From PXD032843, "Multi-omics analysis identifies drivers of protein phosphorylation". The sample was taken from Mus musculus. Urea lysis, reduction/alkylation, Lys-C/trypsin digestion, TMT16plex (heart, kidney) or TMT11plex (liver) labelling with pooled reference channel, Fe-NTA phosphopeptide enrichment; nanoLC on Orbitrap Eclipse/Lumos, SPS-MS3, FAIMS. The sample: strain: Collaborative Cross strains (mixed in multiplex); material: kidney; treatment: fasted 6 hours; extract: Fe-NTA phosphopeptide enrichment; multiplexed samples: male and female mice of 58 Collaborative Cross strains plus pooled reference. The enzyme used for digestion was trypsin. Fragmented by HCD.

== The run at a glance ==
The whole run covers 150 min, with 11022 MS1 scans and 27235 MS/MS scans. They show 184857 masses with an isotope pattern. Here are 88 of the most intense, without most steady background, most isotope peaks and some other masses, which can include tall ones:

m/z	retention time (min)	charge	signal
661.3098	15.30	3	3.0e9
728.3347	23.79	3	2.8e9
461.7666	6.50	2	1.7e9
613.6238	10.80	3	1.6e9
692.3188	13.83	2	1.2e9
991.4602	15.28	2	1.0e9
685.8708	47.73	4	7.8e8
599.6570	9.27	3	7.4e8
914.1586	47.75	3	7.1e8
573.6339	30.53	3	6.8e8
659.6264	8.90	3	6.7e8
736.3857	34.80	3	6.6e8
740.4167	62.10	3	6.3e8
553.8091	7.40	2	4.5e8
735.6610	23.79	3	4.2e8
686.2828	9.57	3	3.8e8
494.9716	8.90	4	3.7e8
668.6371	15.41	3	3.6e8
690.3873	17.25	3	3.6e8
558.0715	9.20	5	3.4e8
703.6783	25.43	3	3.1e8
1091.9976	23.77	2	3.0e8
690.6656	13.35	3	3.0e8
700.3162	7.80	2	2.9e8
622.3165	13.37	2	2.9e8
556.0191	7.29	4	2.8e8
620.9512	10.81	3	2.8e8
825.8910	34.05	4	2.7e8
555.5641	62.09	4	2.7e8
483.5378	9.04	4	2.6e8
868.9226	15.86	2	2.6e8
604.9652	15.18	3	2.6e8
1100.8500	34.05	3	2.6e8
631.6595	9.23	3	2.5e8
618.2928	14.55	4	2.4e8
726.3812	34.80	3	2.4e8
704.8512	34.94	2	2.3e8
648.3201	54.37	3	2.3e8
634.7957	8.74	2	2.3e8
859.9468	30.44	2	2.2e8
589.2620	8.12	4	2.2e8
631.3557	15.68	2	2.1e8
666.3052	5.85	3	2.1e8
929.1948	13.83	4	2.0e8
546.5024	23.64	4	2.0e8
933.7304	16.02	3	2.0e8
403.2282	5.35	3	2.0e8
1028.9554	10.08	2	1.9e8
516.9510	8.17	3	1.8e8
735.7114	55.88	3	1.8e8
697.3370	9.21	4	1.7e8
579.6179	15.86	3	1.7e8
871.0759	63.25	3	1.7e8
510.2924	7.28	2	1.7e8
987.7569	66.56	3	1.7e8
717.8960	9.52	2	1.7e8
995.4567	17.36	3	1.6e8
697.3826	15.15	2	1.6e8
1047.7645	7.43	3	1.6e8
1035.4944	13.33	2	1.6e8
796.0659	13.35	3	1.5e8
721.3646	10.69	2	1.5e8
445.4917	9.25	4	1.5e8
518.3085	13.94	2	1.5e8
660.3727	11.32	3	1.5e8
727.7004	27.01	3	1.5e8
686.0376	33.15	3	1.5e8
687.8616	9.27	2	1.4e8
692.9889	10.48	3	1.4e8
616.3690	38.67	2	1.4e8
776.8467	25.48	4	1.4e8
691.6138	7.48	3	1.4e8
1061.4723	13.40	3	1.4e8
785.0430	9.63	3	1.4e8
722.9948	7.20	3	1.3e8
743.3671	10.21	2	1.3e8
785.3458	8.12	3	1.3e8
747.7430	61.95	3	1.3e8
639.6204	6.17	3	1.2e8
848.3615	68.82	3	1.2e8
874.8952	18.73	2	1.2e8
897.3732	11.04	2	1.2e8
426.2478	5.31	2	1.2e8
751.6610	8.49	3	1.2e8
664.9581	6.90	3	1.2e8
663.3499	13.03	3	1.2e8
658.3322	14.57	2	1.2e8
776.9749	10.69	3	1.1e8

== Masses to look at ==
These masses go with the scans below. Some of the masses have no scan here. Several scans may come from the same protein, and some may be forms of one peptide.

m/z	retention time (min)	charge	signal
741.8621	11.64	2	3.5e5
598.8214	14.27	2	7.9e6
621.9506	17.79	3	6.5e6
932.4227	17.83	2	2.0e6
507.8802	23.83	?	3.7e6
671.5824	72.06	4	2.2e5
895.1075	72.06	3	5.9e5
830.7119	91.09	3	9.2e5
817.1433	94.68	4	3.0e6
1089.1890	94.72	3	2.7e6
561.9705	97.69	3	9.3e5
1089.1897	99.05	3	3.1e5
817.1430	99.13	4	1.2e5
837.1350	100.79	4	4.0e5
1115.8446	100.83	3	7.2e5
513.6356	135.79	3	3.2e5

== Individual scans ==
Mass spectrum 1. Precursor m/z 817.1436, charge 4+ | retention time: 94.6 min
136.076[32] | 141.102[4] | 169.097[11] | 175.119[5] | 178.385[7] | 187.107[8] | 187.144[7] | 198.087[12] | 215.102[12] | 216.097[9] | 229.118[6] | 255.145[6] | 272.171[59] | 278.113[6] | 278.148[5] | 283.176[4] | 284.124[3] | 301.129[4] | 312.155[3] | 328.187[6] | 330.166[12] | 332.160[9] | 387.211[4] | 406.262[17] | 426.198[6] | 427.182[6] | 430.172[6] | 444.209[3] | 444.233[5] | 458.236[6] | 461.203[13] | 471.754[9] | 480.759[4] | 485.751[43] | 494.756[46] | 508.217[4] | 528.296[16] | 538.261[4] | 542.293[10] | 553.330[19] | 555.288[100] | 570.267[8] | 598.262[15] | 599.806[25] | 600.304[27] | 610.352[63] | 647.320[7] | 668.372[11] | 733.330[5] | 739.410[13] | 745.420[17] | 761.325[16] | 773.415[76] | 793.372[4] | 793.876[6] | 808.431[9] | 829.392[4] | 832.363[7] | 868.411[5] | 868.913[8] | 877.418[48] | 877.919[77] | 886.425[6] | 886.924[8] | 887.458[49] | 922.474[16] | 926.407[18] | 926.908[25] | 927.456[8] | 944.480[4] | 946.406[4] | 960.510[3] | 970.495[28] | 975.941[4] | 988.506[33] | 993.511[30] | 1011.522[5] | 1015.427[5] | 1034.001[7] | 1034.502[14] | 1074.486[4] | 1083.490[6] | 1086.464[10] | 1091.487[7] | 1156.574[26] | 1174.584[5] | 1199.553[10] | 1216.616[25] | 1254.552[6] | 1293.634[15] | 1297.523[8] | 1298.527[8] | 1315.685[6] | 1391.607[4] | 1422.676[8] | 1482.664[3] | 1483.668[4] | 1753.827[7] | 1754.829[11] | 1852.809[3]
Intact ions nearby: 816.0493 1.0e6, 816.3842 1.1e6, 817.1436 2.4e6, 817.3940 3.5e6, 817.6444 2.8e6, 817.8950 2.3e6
Ranking: {"[TMTpro]-TFGYNTIDVVPAYEHYANS[Phospho]ALPGEPR": "99%"}
Protein: Solute carrier family 12 member 3 (Slc12a3, P59158)
Interpreted peaks:
555.288 y5
877.919 y16-H3PO4^2+ isotope
773.415 b4
610.352 b3
272.171 y2
887.458 b5
877.418 y16-H3PO4^2+
988.506 b6
136.076 Imm-Y
993.511 y10-H3PO4
970.495 b6-H2O
1156.574 y11-H3PO4
926.908 y16^2+ isotope
1216.616 b8
553.330 b2
926.407 y16^2+
406.262 b1
745.420 a4
922.474 y9-H3PO4
761.325 int(PAYEHY)
598.262 int(PAYEH)
1293.634 y12-H3PO4
1034.502 y19-H3PO4^2+ isotope
739.410 y7
461.203 int(PAYE)
198.087 int(NT-H2O)
215.102 int(DV)
330.166 int(TID)
668.372 y6
1754.829 y16-H3PO4 isotope
169.097 int(PA)
332.160 int(PAY)
216.097 int(NT)
808.431 y8-H3PO4
1422.676 y13-H3PO4
187.107 int(DV-CO)
1753.827 y16-H3PO4
647.320 y12-H3PO4^2+
1034.001 y19-H3PO4^2+
1091.487 y10
1254.552 y11
255.145 y2-NH3
229.118 int(ID)
278.113 int(YN)
1315.685 b9
458.236 y4
793.876 y14-H3PO4^2+ isotope
328.187 int(IDV)
430.172 int(YEH)
278.148 y5^2+
175.119 y1
301.129 int(HY)
1391.607 y12
141.102 int(PA-CO)
793.372 y14-H3PO4^2+
538.261 y5-NH3
975.941 y17^2+
284.124 int(PGE)
960.510 a6
444.209 int(NTID)
312.155 int(TID-H2O)

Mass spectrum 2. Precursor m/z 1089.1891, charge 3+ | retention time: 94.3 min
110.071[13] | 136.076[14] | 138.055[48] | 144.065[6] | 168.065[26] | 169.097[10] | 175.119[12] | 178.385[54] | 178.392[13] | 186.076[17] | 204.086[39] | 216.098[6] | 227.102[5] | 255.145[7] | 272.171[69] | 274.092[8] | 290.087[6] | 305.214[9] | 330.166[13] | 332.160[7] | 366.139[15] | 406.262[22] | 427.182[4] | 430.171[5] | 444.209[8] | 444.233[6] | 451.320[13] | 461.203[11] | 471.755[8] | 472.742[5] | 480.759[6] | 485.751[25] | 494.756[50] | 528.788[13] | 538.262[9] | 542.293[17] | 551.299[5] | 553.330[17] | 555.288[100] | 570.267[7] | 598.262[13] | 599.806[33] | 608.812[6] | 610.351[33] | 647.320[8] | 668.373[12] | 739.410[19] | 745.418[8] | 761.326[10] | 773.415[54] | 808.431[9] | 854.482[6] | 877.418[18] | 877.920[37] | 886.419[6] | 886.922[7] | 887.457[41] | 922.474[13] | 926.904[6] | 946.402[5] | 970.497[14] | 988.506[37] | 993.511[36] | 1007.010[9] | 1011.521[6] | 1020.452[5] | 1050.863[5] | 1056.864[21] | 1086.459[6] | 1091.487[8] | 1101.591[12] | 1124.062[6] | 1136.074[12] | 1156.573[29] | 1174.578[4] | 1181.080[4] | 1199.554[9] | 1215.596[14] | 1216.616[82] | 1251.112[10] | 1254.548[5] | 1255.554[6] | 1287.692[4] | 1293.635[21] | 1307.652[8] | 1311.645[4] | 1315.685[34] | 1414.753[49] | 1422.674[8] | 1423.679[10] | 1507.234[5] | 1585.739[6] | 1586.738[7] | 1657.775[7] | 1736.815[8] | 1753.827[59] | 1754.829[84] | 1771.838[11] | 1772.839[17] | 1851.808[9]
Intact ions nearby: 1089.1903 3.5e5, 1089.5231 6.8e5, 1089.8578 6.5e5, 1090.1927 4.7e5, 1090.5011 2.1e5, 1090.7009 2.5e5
Same neutral mass as scan 1, in a different charge state and at about the same time. Shared peaks include that scan's b9, y1, y2, y5, y6, y7, y10 and y11.
Ranking: {"[TMTpro]-TFGYNTIDVVPAYEHYANS[Phospho]ALPGEPR": "99%"}
Protein: Solute carrier family 12 member 3 (Slc12a3, P59158)
Interpreted peaks:
555.288 y5
1754.829 y16-H3PO4 isotope
1216.616 b8
272.171 y2
1753.827 y16-H3PO4
773.415 b4
1414.753 b10
887.457 b5
877.920 y16-H3PO4^2+ isotope
988.506 b6
993.511 y10-H3PO4
1315.685 b9
610.351 b3
1156.573 y11-H3PO4
406.262 b1
1293.635 y12-H3PO4
739.410 y7
877.418 y16-H3PO4^2+
553.330 b2
970.497 b6-H2O
136.076 Imm-Y
330.166 int(TID)
598.262 int(PAYEH)
110.071 Imm-H
922.474 y9-H3PO4
668.373 y6
1101.591 b7
175.119 y1
461.203 int(PAYE)
169.097 int(PA)
1423.679 y13-H3PO4 isotope
761.326 int(PAYEHY)
1851.808 y16
305.214 intact tag
808.431 y8-H3PO4
538.262 y5-NH3
1422.674 y13-H3PO4
647.320 y12-H3PO4^2+
745.418 a4
1091.487 y10
444.209 int(NTID)
332.160 int(PAY)
255.145 y2-NH3
1586.738 y14-H3PO4 isotope
1255.554 b19-NH3^2+
1585.739 y14-H3PO4
216.098 int(NT)
1020.452 y9
430.171 int(YEH)
227.102 int(EP)
1254.548 y11
1287.692 a9

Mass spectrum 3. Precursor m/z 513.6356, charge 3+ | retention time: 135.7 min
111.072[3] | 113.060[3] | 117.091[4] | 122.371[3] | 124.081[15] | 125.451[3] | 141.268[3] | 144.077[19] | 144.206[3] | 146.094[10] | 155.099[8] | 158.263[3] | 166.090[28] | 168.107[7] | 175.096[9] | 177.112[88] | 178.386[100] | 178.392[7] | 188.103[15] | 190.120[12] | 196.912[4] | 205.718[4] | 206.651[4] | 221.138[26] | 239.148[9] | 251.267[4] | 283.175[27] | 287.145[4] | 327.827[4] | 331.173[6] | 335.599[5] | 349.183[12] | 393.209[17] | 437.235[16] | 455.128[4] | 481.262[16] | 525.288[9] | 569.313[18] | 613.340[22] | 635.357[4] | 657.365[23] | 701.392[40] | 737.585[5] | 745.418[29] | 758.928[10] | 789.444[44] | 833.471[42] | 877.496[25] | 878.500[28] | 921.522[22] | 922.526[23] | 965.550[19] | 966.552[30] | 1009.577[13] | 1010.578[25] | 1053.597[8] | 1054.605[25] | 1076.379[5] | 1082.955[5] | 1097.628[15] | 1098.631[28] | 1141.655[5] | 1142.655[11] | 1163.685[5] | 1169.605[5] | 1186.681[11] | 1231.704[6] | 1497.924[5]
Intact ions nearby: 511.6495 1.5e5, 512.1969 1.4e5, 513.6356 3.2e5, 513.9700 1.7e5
Ranking: unknown

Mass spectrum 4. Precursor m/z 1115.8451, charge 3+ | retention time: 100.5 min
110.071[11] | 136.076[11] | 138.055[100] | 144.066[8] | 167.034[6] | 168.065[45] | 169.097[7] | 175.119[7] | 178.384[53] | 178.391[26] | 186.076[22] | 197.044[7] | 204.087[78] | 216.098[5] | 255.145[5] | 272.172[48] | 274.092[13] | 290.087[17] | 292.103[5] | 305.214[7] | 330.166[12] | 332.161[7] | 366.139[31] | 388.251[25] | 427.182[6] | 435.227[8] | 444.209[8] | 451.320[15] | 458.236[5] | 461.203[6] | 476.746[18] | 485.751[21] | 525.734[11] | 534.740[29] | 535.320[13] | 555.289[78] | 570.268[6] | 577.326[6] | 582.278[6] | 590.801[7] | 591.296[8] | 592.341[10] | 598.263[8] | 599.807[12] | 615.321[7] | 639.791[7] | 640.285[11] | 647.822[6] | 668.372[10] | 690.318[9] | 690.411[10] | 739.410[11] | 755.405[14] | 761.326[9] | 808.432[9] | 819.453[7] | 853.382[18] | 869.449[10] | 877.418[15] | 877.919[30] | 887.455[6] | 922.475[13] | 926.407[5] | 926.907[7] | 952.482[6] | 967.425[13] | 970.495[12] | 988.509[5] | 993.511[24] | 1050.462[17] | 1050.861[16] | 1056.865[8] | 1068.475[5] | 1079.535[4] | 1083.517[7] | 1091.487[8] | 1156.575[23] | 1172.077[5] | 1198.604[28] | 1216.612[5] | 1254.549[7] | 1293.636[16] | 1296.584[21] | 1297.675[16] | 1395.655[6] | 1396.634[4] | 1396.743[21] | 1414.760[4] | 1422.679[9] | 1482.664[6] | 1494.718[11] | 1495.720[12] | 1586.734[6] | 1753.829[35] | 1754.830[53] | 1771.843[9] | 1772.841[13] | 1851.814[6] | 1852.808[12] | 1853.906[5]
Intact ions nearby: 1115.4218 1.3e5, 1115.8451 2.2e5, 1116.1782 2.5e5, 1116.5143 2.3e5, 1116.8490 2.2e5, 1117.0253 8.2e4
Against scan 2, the neutral mass is about 79.97 Da heavier. Recurring here: scan 2's y1, y2, y5, y6, y7, y10, y11 and y16. Shifted by that mass: scan 2's b3 to 690.318, b4 to 853.382, b5 to 967.425, b6 to 1068.475, b8 to 1296.584.
Ranking: {"[TMTpro]-T[Phospho]FGYNTIDVVPAYEHYANS[Phospho]ALPGEPR": "99%"}
Protein: Solute carrier family 12 member 3 (Slc12a3, P59158)
Interpreted peaks:
555.289 y5
1754.830 y16-H3PO4 isotope
272.172 y2
1753.829 y16-H3PO4
877.919 y16-H3PO4^2+ isotope
1198.604 b8-H3PO4
993.511 y10-H3PO4
1156.575 y11-H3PO4
1396.743 b10-H3PO4
1296.584 b8
853.382 b4
1050.462 b6-H2O
1293.636 y12-H3PO4
1297.675 b9-H3PO4
877.418 y16-H3PO4^2+
755.405 b4-H3PO4
535.320 b2-H3PO4
967.425 b5
922.475 y9-H3PO4
970.495 b6-H3PO4
330.166 int(TID)
1852.808 y16 isotope
1495.720 b10 isotope
110.071 Imm-H
739.410 y7
136.076 Imm-Y
1494.718 b10
668.372 y6
869.449 b5-H3PO4
592.341 b3-H3PO4
761.326 int(PAYEHY)
808.432 y8-H3PO4
690.318 b3
1422.679 y13-H3PO4
444.209 int(NTID)
1091.487 y10
598.263 int(PAYEH)
175.119 y1
305.214 intact tag
1254.549 y11
926.907 y16^2+ isotope
332.161 int(PAY)
461.203 int(PAYE)
1851.814 y16
1395.655 b9
255.145 y2-NH3
458.236 y4
1068.475 b6
926.407 y16^2+

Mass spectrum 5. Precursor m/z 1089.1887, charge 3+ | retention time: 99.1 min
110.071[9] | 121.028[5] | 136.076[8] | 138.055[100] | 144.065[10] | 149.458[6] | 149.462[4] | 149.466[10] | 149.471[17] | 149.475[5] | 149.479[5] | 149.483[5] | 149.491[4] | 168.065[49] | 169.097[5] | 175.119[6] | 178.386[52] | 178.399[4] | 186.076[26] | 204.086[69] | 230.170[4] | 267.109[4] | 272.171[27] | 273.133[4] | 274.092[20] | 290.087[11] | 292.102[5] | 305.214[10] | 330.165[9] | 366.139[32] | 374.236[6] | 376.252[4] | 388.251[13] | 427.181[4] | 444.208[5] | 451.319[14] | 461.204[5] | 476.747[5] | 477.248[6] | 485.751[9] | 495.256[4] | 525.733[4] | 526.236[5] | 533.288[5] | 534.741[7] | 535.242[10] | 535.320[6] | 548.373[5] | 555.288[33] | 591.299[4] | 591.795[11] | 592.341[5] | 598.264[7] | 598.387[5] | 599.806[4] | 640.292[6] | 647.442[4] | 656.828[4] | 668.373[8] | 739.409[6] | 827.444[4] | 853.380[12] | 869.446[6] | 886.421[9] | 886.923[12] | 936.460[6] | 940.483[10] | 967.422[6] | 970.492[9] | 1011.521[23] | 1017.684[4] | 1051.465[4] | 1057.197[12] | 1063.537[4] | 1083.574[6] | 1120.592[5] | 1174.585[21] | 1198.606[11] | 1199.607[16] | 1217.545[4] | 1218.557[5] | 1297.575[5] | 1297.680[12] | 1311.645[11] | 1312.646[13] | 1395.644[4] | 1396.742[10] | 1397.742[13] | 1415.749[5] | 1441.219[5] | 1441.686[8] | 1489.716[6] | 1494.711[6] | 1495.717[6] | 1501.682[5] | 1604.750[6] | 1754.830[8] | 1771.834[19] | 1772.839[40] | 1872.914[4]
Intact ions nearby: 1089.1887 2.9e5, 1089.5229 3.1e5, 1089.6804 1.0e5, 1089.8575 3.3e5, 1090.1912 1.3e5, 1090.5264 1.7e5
Same neutral mass as scan 1, at another charge, but 5 min later. A modification may sit on another residue here, which would move the fragments between the two sites. Recurring here: that scan's y1, y2, y5, y6 and y7.
Ranking: {"[TMTpro]-T[Phospho]FGYNTIDVVPAYEHYANSALPGEPR": "99%"}
Protein: Solute carrier family 12 member 3 (Slc12a3, P59158)
Interpreted peaks:
1772.839 y16 isotope
555.288 y5
272.171 y2
1011.521 y10
1174.585 y11
1771.834 y16
1199.607 b8-H3PO4 isotope
1397.742 b10-H3PO4 isotope
1312.646 y12 isotope
853.380 b4
886.923 y16^2+ isotope
1297.680 b9-H3PO4
1311.645 y12
1198.606 b8-H3PO4
305.214 intact tag
940.483 y9
1396.742 b10-H3PO4
886.421 y16^2+
110.071 Imm-H
330.165 int(TID)
970.492 b6-H3PO4
136.076 Imm-Y
668.373 y6
598.264 int(PAYEH)
1495.717 b10 isotope
535.320 b2-H3PO4
175.119 y1
967.422 b5
869.446 b5-H3PO4
739.409 y7
1083.574 b7-H3PO4
1494.711 b10
592.341 b3-H3PO4
444.208 int(NTID)
461.204 int(PAYE)
1395.644 b9

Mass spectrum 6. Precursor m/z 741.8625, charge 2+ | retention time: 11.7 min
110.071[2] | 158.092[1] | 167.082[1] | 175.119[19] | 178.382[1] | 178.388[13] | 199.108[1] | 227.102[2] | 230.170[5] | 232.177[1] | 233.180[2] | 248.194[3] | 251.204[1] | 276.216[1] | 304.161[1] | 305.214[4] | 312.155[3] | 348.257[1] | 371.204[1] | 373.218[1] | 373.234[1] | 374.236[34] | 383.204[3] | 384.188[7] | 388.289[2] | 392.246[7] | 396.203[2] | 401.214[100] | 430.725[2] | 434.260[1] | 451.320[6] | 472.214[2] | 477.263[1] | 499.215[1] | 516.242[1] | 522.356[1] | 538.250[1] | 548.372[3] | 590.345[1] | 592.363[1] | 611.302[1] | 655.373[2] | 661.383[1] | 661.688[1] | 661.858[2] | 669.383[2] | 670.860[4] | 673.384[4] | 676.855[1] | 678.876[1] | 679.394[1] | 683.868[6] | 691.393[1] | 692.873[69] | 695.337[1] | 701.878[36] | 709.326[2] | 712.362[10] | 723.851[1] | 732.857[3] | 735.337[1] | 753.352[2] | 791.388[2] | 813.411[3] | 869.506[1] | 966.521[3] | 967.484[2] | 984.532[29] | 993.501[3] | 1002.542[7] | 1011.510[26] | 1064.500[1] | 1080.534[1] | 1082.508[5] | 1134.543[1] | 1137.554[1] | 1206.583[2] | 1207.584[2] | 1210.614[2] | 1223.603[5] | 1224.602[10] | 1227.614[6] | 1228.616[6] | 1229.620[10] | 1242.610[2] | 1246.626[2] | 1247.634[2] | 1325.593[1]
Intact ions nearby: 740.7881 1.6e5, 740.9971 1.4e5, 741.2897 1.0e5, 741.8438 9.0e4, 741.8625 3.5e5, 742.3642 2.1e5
Ranking: {"[TMTpro]-S[Phospho]PTTPVDPER": "98%"}
Protein: Calmodulin-regulated spectrin-associated protein 2 (Camsap2, Q8C1B1)
Interpreted peaks:
401.214 y3
692.873 parent-H3PO4^2+
984.532 b7-H3PO4
1011.510 y9
175.119 y1
712.362 y6
384.188 y3-NH3
1082.508 b7
673.384 b4-H3PO4
305.214 intact tag
993.501 y9-H2O
732.857 parent-H2O^2+
813.411 y7
383.204 y3-H2O
312.155 int(PVD)
753.352 b4-H2O
227.102 int(PE)
967.484 b6
472.214 b1
1064.500 b7-H2O
611.302 int(PTTPVD)
158.092 y1-NH3
499.215 y4-NH3
869.506 b6-H3PO4
695.337 y6-NH3
516.242 y4
304.161 y2
538.250 int(PVDPE)
199.108 int(PT)

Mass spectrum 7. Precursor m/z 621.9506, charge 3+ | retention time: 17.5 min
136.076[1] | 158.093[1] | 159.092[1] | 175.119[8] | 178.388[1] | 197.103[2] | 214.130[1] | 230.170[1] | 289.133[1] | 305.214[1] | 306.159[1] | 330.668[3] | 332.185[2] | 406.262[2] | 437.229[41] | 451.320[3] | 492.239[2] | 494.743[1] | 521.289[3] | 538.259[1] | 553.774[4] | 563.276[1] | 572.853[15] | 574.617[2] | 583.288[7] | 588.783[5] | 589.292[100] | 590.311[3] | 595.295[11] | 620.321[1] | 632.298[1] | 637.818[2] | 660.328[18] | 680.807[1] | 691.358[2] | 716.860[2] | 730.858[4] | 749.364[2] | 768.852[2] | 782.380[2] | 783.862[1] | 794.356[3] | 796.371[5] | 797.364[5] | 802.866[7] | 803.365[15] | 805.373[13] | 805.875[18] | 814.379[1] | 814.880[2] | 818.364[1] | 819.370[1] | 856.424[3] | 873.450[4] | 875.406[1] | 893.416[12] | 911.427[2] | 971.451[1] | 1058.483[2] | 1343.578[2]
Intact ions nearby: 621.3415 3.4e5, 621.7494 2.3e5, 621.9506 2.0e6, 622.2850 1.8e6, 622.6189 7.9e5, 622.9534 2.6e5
Ranking: {"[TMTpro]-TDS[Phospho]TSDGRPAWMR": "98%"}
Protein: Cytoplasmic dynein 1 heavy chain 1 (Dync1h1, Q9JHU4)
Interpreted peaks:
589.292 parent-H3PO4^3+
437.229 y7^2+
660.328 y5
893.416 b6-H3PO4
175.119 y1
796.371 b12-H3PO4^2+
588.783 y10^2+
553.774 b8-H3PO4^2+
873.450 y7
730.858 b11-H3PO4^2+
521.289 b2
856.424 y7-NH3
330.668 y5^2+
590.311 b3-H3PO4
637.818 b10-H3PO4^2+
1058.483 y9-NH3
691.358 b4-H3PO4
406.262 b1
492.239 y3
971.451 y8-NH3
158.093 y1-NH3
305.214 intact tag
494.743 y8^2+
289.133 y2-NH3
306.159 y2
680.807 y12-H3PO4^2+
538.259 y9^2+
159.092 Imm-W
563.276 y4
214.130 int(GR)

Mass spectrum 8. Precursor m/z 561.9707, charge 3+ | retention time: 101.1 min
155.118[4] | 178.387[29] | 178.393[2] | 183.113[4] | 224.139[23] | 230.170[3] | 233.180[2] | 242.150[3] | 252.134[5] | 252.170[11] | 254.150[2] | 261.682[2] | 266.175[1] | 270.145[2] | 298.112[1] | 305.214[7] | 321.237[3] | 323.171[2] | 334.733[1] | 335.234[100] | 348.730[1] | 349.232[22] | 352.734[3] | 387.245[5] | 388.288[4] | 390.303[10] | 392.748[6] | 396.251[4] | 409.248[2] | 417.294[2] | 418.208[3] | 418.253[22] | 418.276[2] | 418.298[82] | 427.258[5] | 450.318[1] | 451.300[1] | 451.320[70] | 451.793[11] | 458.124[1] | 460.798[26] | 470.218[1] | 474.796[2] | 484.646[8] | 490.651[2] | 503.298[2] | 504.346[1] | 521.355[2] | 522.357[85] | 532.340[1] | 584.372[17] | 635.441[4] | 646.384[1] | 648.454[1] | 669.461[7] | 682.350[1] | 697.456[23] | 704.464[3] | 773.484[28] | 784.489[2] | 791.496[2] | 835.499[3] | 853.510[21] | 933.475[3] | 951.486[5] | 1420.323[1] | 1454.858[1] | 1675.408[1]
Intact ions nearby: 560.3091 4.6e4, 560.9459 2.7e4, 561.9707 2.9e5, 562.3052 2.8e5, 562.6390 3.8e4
Ranking: unidentified

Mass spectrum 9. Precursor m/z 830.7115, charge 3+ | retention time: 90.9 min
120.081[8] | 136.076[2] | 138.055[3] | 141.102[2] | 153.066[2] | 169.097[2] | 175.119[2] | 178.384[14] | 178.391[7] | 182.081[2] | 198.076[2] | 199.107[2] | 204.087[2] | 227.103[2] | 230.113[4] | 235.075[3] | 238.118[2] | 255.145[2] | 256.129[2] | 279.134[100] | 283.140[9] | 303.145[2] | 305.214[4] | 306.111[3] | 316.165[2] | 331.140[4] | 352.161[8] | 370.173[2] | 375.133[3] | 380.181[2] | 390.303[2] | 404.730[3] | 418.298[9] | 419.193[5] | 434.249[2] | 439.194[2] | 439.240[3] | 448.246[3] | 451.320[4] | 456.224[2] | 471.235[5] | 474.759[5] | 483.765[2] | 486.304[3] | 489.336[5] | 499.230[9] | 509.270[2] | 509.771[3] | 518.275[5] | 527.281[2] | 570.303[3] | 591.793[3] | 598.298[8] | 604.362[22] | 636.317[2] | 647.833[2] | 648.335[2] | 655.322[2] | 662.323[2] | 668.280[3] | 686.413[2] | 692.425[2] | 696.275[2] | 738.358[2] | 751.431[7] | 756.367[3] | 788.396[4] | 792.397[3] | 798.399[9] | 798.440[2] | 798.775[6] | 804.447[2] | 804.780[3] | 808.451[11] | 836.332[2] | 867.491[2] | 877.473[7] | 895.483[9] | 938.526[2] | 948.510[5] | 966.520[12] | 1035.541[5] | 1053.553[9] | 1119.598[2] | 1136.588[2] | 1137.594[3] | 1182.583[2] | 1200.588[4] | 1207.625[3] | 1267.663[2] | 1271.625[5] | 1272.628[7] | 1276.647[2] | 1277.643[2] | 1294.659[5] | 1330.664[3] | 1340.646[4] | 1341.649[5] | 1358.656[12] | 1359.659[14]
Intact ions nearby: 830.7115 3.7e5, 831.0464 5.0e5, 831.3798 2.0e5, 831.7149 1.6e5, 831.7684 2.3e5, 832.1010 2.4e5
Ranking: {"[TMTpro]-LADFGSASM[Oxidation]ASPANS[Phospho]FVGTPY": "45%", "[TMTpro]-LADFGSASM[Oxidation]ASPANSFVGT[Phospho]PY": "30%", "[TMTpro]-LADFGSASM[Oxidation]AS[Phospho]PANSFVGTPY": "20%"}
The doubt is over which residue is modified.
Protein: Serine/threonine-protein kinase TAO3 (Taok3, Q8BYC6) (or a close relative)
Interpreted peaks, taking the likeliest candidate:
279.134 y2
604.362 b3
1359.659 b11 isotope
966.520 b7
1358.656 b11
808.451 b5
418.298 b1
283.140 int(PAN)
895.483 b6
1053.553 b8
120.081 Imm-F
751.431 b4
877.473 b6-H2O
1272.628 b10 isotope
489.336 b2
948.510 b7-H2O
1035.541 b8-H2O
1271.625 b10
1341.649 b11-H2O isotope
1294.659 b11-CH4SO
419.193 y4-H2O
1200.588 b9
1340.646 b11-H2O
305.214 intact tag
1207.625 b10-CH4SO
306.111 int(ASM[Oxidation])
235.075 int(SM[Oxidation])
1137.594 b9-CH4SO isotope
1330.664 a11
238.118 int(ASP-H2O)
1136.588 b9-CH4SO
169.097 int(PA)
390.303 a1
136.076 Imm-Y
938.526 a7
1182.583 b9-H2O
370.173 int(SPAN)
867.491 a6
380.181 y3
199.107 int(TP)
182.081 y1
256.129 int(ASP)
696.275 int(PANS[Phospho]FV)
141.102 int(PA-CO)

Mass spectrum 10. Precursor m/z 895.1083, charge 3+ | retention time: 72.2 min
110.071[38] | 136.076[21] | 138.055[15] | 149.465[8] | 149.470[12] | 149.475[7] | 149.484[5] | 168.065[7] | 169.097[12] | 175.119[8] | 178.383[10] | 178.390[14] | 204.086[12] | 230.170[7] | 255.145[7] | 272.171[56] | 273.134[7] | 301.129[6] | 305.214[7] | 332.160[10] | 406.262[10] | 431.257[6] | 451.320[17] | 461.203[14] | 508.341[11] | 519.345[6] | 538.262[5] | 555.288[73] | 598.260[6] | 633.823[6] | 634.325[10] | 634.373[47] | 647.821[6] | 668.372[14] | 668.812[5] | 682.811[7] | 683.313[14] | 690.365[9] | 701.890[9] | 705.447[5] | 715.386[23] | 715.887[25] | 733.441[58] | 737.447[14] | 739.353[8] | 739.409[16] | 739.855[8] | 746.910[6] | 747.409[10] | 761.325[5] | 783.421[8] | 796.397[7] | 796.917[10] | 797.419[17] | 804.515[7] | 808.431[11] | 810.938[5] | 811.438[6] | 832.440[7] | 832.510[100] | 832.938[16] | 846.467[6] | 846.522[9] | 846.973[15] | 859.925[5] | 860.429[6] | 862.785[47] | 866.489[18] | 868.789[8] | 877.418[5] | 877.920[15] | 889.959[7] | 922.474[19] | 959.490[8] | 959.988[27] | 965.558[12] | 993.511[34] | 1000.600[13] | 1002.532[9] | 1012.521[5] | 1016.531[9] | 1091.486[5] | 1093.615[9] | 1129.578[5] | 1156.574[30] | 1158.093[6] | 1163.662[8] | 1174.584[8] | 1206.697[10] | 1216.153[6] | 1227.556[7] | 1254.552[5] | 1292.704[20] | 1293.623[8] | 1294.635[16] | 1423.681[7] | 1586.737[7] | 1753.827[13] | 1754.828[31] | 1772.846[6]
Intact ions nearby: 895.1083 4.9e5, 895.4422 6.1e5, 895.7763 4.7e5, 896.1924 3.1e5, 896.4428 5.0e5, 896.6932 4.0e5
Against scan 5, this peptide measures about 582.24 Da lighter. The peaks in common include that scan's y1, y2, y5, y6 and y7.
Ranking: {"[TMTpro]-TIDVVPAYEHYANS[Phospho]ALPGEPR": "99%"}
Protein: Solute carrier family 12 member 3 (Slc12a3, P59158)
Interpreted peaks:
832.510 b5
555.288 y5
733.441 b4
272.171 y2
634.373 b3
110.071 Imm-H
993.511 y10-H3PO4
1156.574 y11-H3PO4
715.887 b10^2+ isotope
715.386 b10^2+
136.076 Imm-Y
1292.704 b9
922.474 y9-H3PO4
797.419 b11^2+ isotope
739.409 y7
461.203 int(PAYE)
668.372 y6
1000.600 b7
1753.827 y16-H3PO4
169.097 int(PA)
808.431 y8-H3PO4
796.917 b11^2+
406.262 b1
332.160 int(PAY)
959.490 b15-H3PO4^2+
1163.662 b8
1293.623 y12-H3PO4
175.119 y1
305.214 intact tag
255.145 y2-NH3
832.440 b12^2+
804.515 a5
273.134 int(HY-CO)
519.345 b2
598.260 int(PAYEH)
301.129 int(HY)
538.262 y5-NH3
1254.552 y11
877.418 y16-H3PO4^2+
705.447 a4
761.325 int(PAYEHY)
1091.486 y10

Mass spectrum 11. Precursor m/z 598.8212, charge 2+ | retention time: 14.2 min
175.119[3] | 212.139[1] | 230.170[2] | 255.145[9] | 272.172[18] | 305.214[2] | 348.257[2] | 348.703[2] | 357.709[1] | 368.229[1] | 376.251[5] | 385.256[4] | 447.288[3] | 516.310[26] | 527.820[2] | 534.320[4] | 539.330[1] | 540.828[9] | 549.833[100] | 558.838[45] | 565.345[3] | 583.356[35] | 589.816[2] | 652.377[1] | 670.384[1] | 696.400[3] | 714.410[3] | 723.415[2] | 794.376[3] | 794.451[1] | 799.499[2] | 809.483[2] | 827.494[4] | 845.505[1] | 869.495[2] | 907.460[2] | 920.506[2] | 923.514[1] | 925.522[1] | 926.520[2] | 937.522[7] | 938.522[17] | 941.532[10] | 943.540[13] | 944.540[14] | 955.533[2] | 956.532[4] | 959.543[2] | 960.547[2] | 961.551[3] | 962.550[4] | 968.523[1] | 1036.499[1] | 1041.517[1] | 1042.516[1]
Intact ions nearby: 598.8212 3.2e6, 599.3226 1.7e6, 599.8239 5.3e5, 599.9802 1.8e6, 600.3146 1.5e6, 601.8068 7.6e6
Ranking: {"[TMTpro]-AAS[Phospho]PTLPR": "99%"}
Protein: Envoplakin (Evpl, Q9D952)
Interpreted peaks:
549.833 parent-H3PO4^2+
583.356 y5
516.310 b3-H3PO4
272.172 y2
255.145 y2-NH3
376.251 b1
827.494 b6-H3PO4
385.256 y3
714.410 b5-H3PO4
175.119 y1
447.288 b2
565.345 y5-H2O
794.376 b5-H2O
723.415 y7-H3PO4
589.816 parent-H2O^2+
348.257 a1
907.460 b6-H2O
305.214 intact tag
652.377 y6-H3PO4
368.229 y3-NH3

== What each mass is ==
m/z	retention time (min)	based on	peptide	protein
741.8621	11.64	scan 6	[TMTpro]-S[Phospho]PTTPVDPER	Camsap2
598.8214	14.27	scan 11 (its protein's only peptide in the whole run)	[TMTpro]-AAS[Phospho]PTLPR	Evpl (rests on one peptide)
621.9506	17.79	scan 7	[TMTpro]-TDS[Phospho]TSDGRPAWMR	Dync1h1
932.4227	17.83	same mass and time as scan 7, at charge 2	[TMTpro]-TDS[Phospho]TSDGRPAWMR	Dync1h1
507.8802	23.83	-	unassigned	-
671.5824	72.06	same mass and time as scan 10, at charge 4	[TMTpro]-TIDVVPAYEHYANS[Phospho]ALPGEPR	Slc12a3
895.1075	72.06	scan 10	[TMTpro]-TIDVVPAYEHYANS[Phospho]ALPGEPR	Slc12a3
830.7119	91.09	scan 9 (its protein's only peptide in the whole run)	[TMTpro]-LADFGSASM[Oxidation]ASPANS[Phospho]FVGTPY (site uncertain)	Taok3 (or a close relative) (rests on one peptide)
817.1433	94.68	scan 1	[TMTpro]-TFGYNTIDVVPAYEHYANS[Phospho]ALPGEPR	Slc12a3
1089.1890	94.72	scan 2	[TMTpro]-TFGYNTIDVVPAYEHYANS[Phospho]ALPGEPR	Slc12a3
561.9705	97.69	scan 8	unassigned	-
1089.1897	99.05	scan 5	[TMTpro]-T[Phospho]FGYNTIDVVPAYEHYANSALPGEPR	Slc12a3
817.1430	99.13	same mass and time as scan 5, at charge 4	[TMTpro]-T[Phospho]FGYNTIDVVPAYEHYANSALPGEPR	Slc12a3
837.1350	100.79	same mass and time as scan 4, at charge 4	[TMTpro]-T[Phospho]FGYNTIDVVPAYEHYANS[Phospho]ALPGEPR	Slc12a3
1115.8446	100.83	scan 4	[TMTpro]-T[Phospho]FGYNTIDVVPAYEHYANS[Phospho]ALPGEPR	Slc12a3
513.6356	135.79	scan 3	unassigned	-

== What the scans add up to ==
- Scans 1, 2, 4, 5 and 10: 2 peptides of Solute carrier family 12 member 3 (Slc12a3, P59158). These scans cover residues 53-78 of its 1002 residues.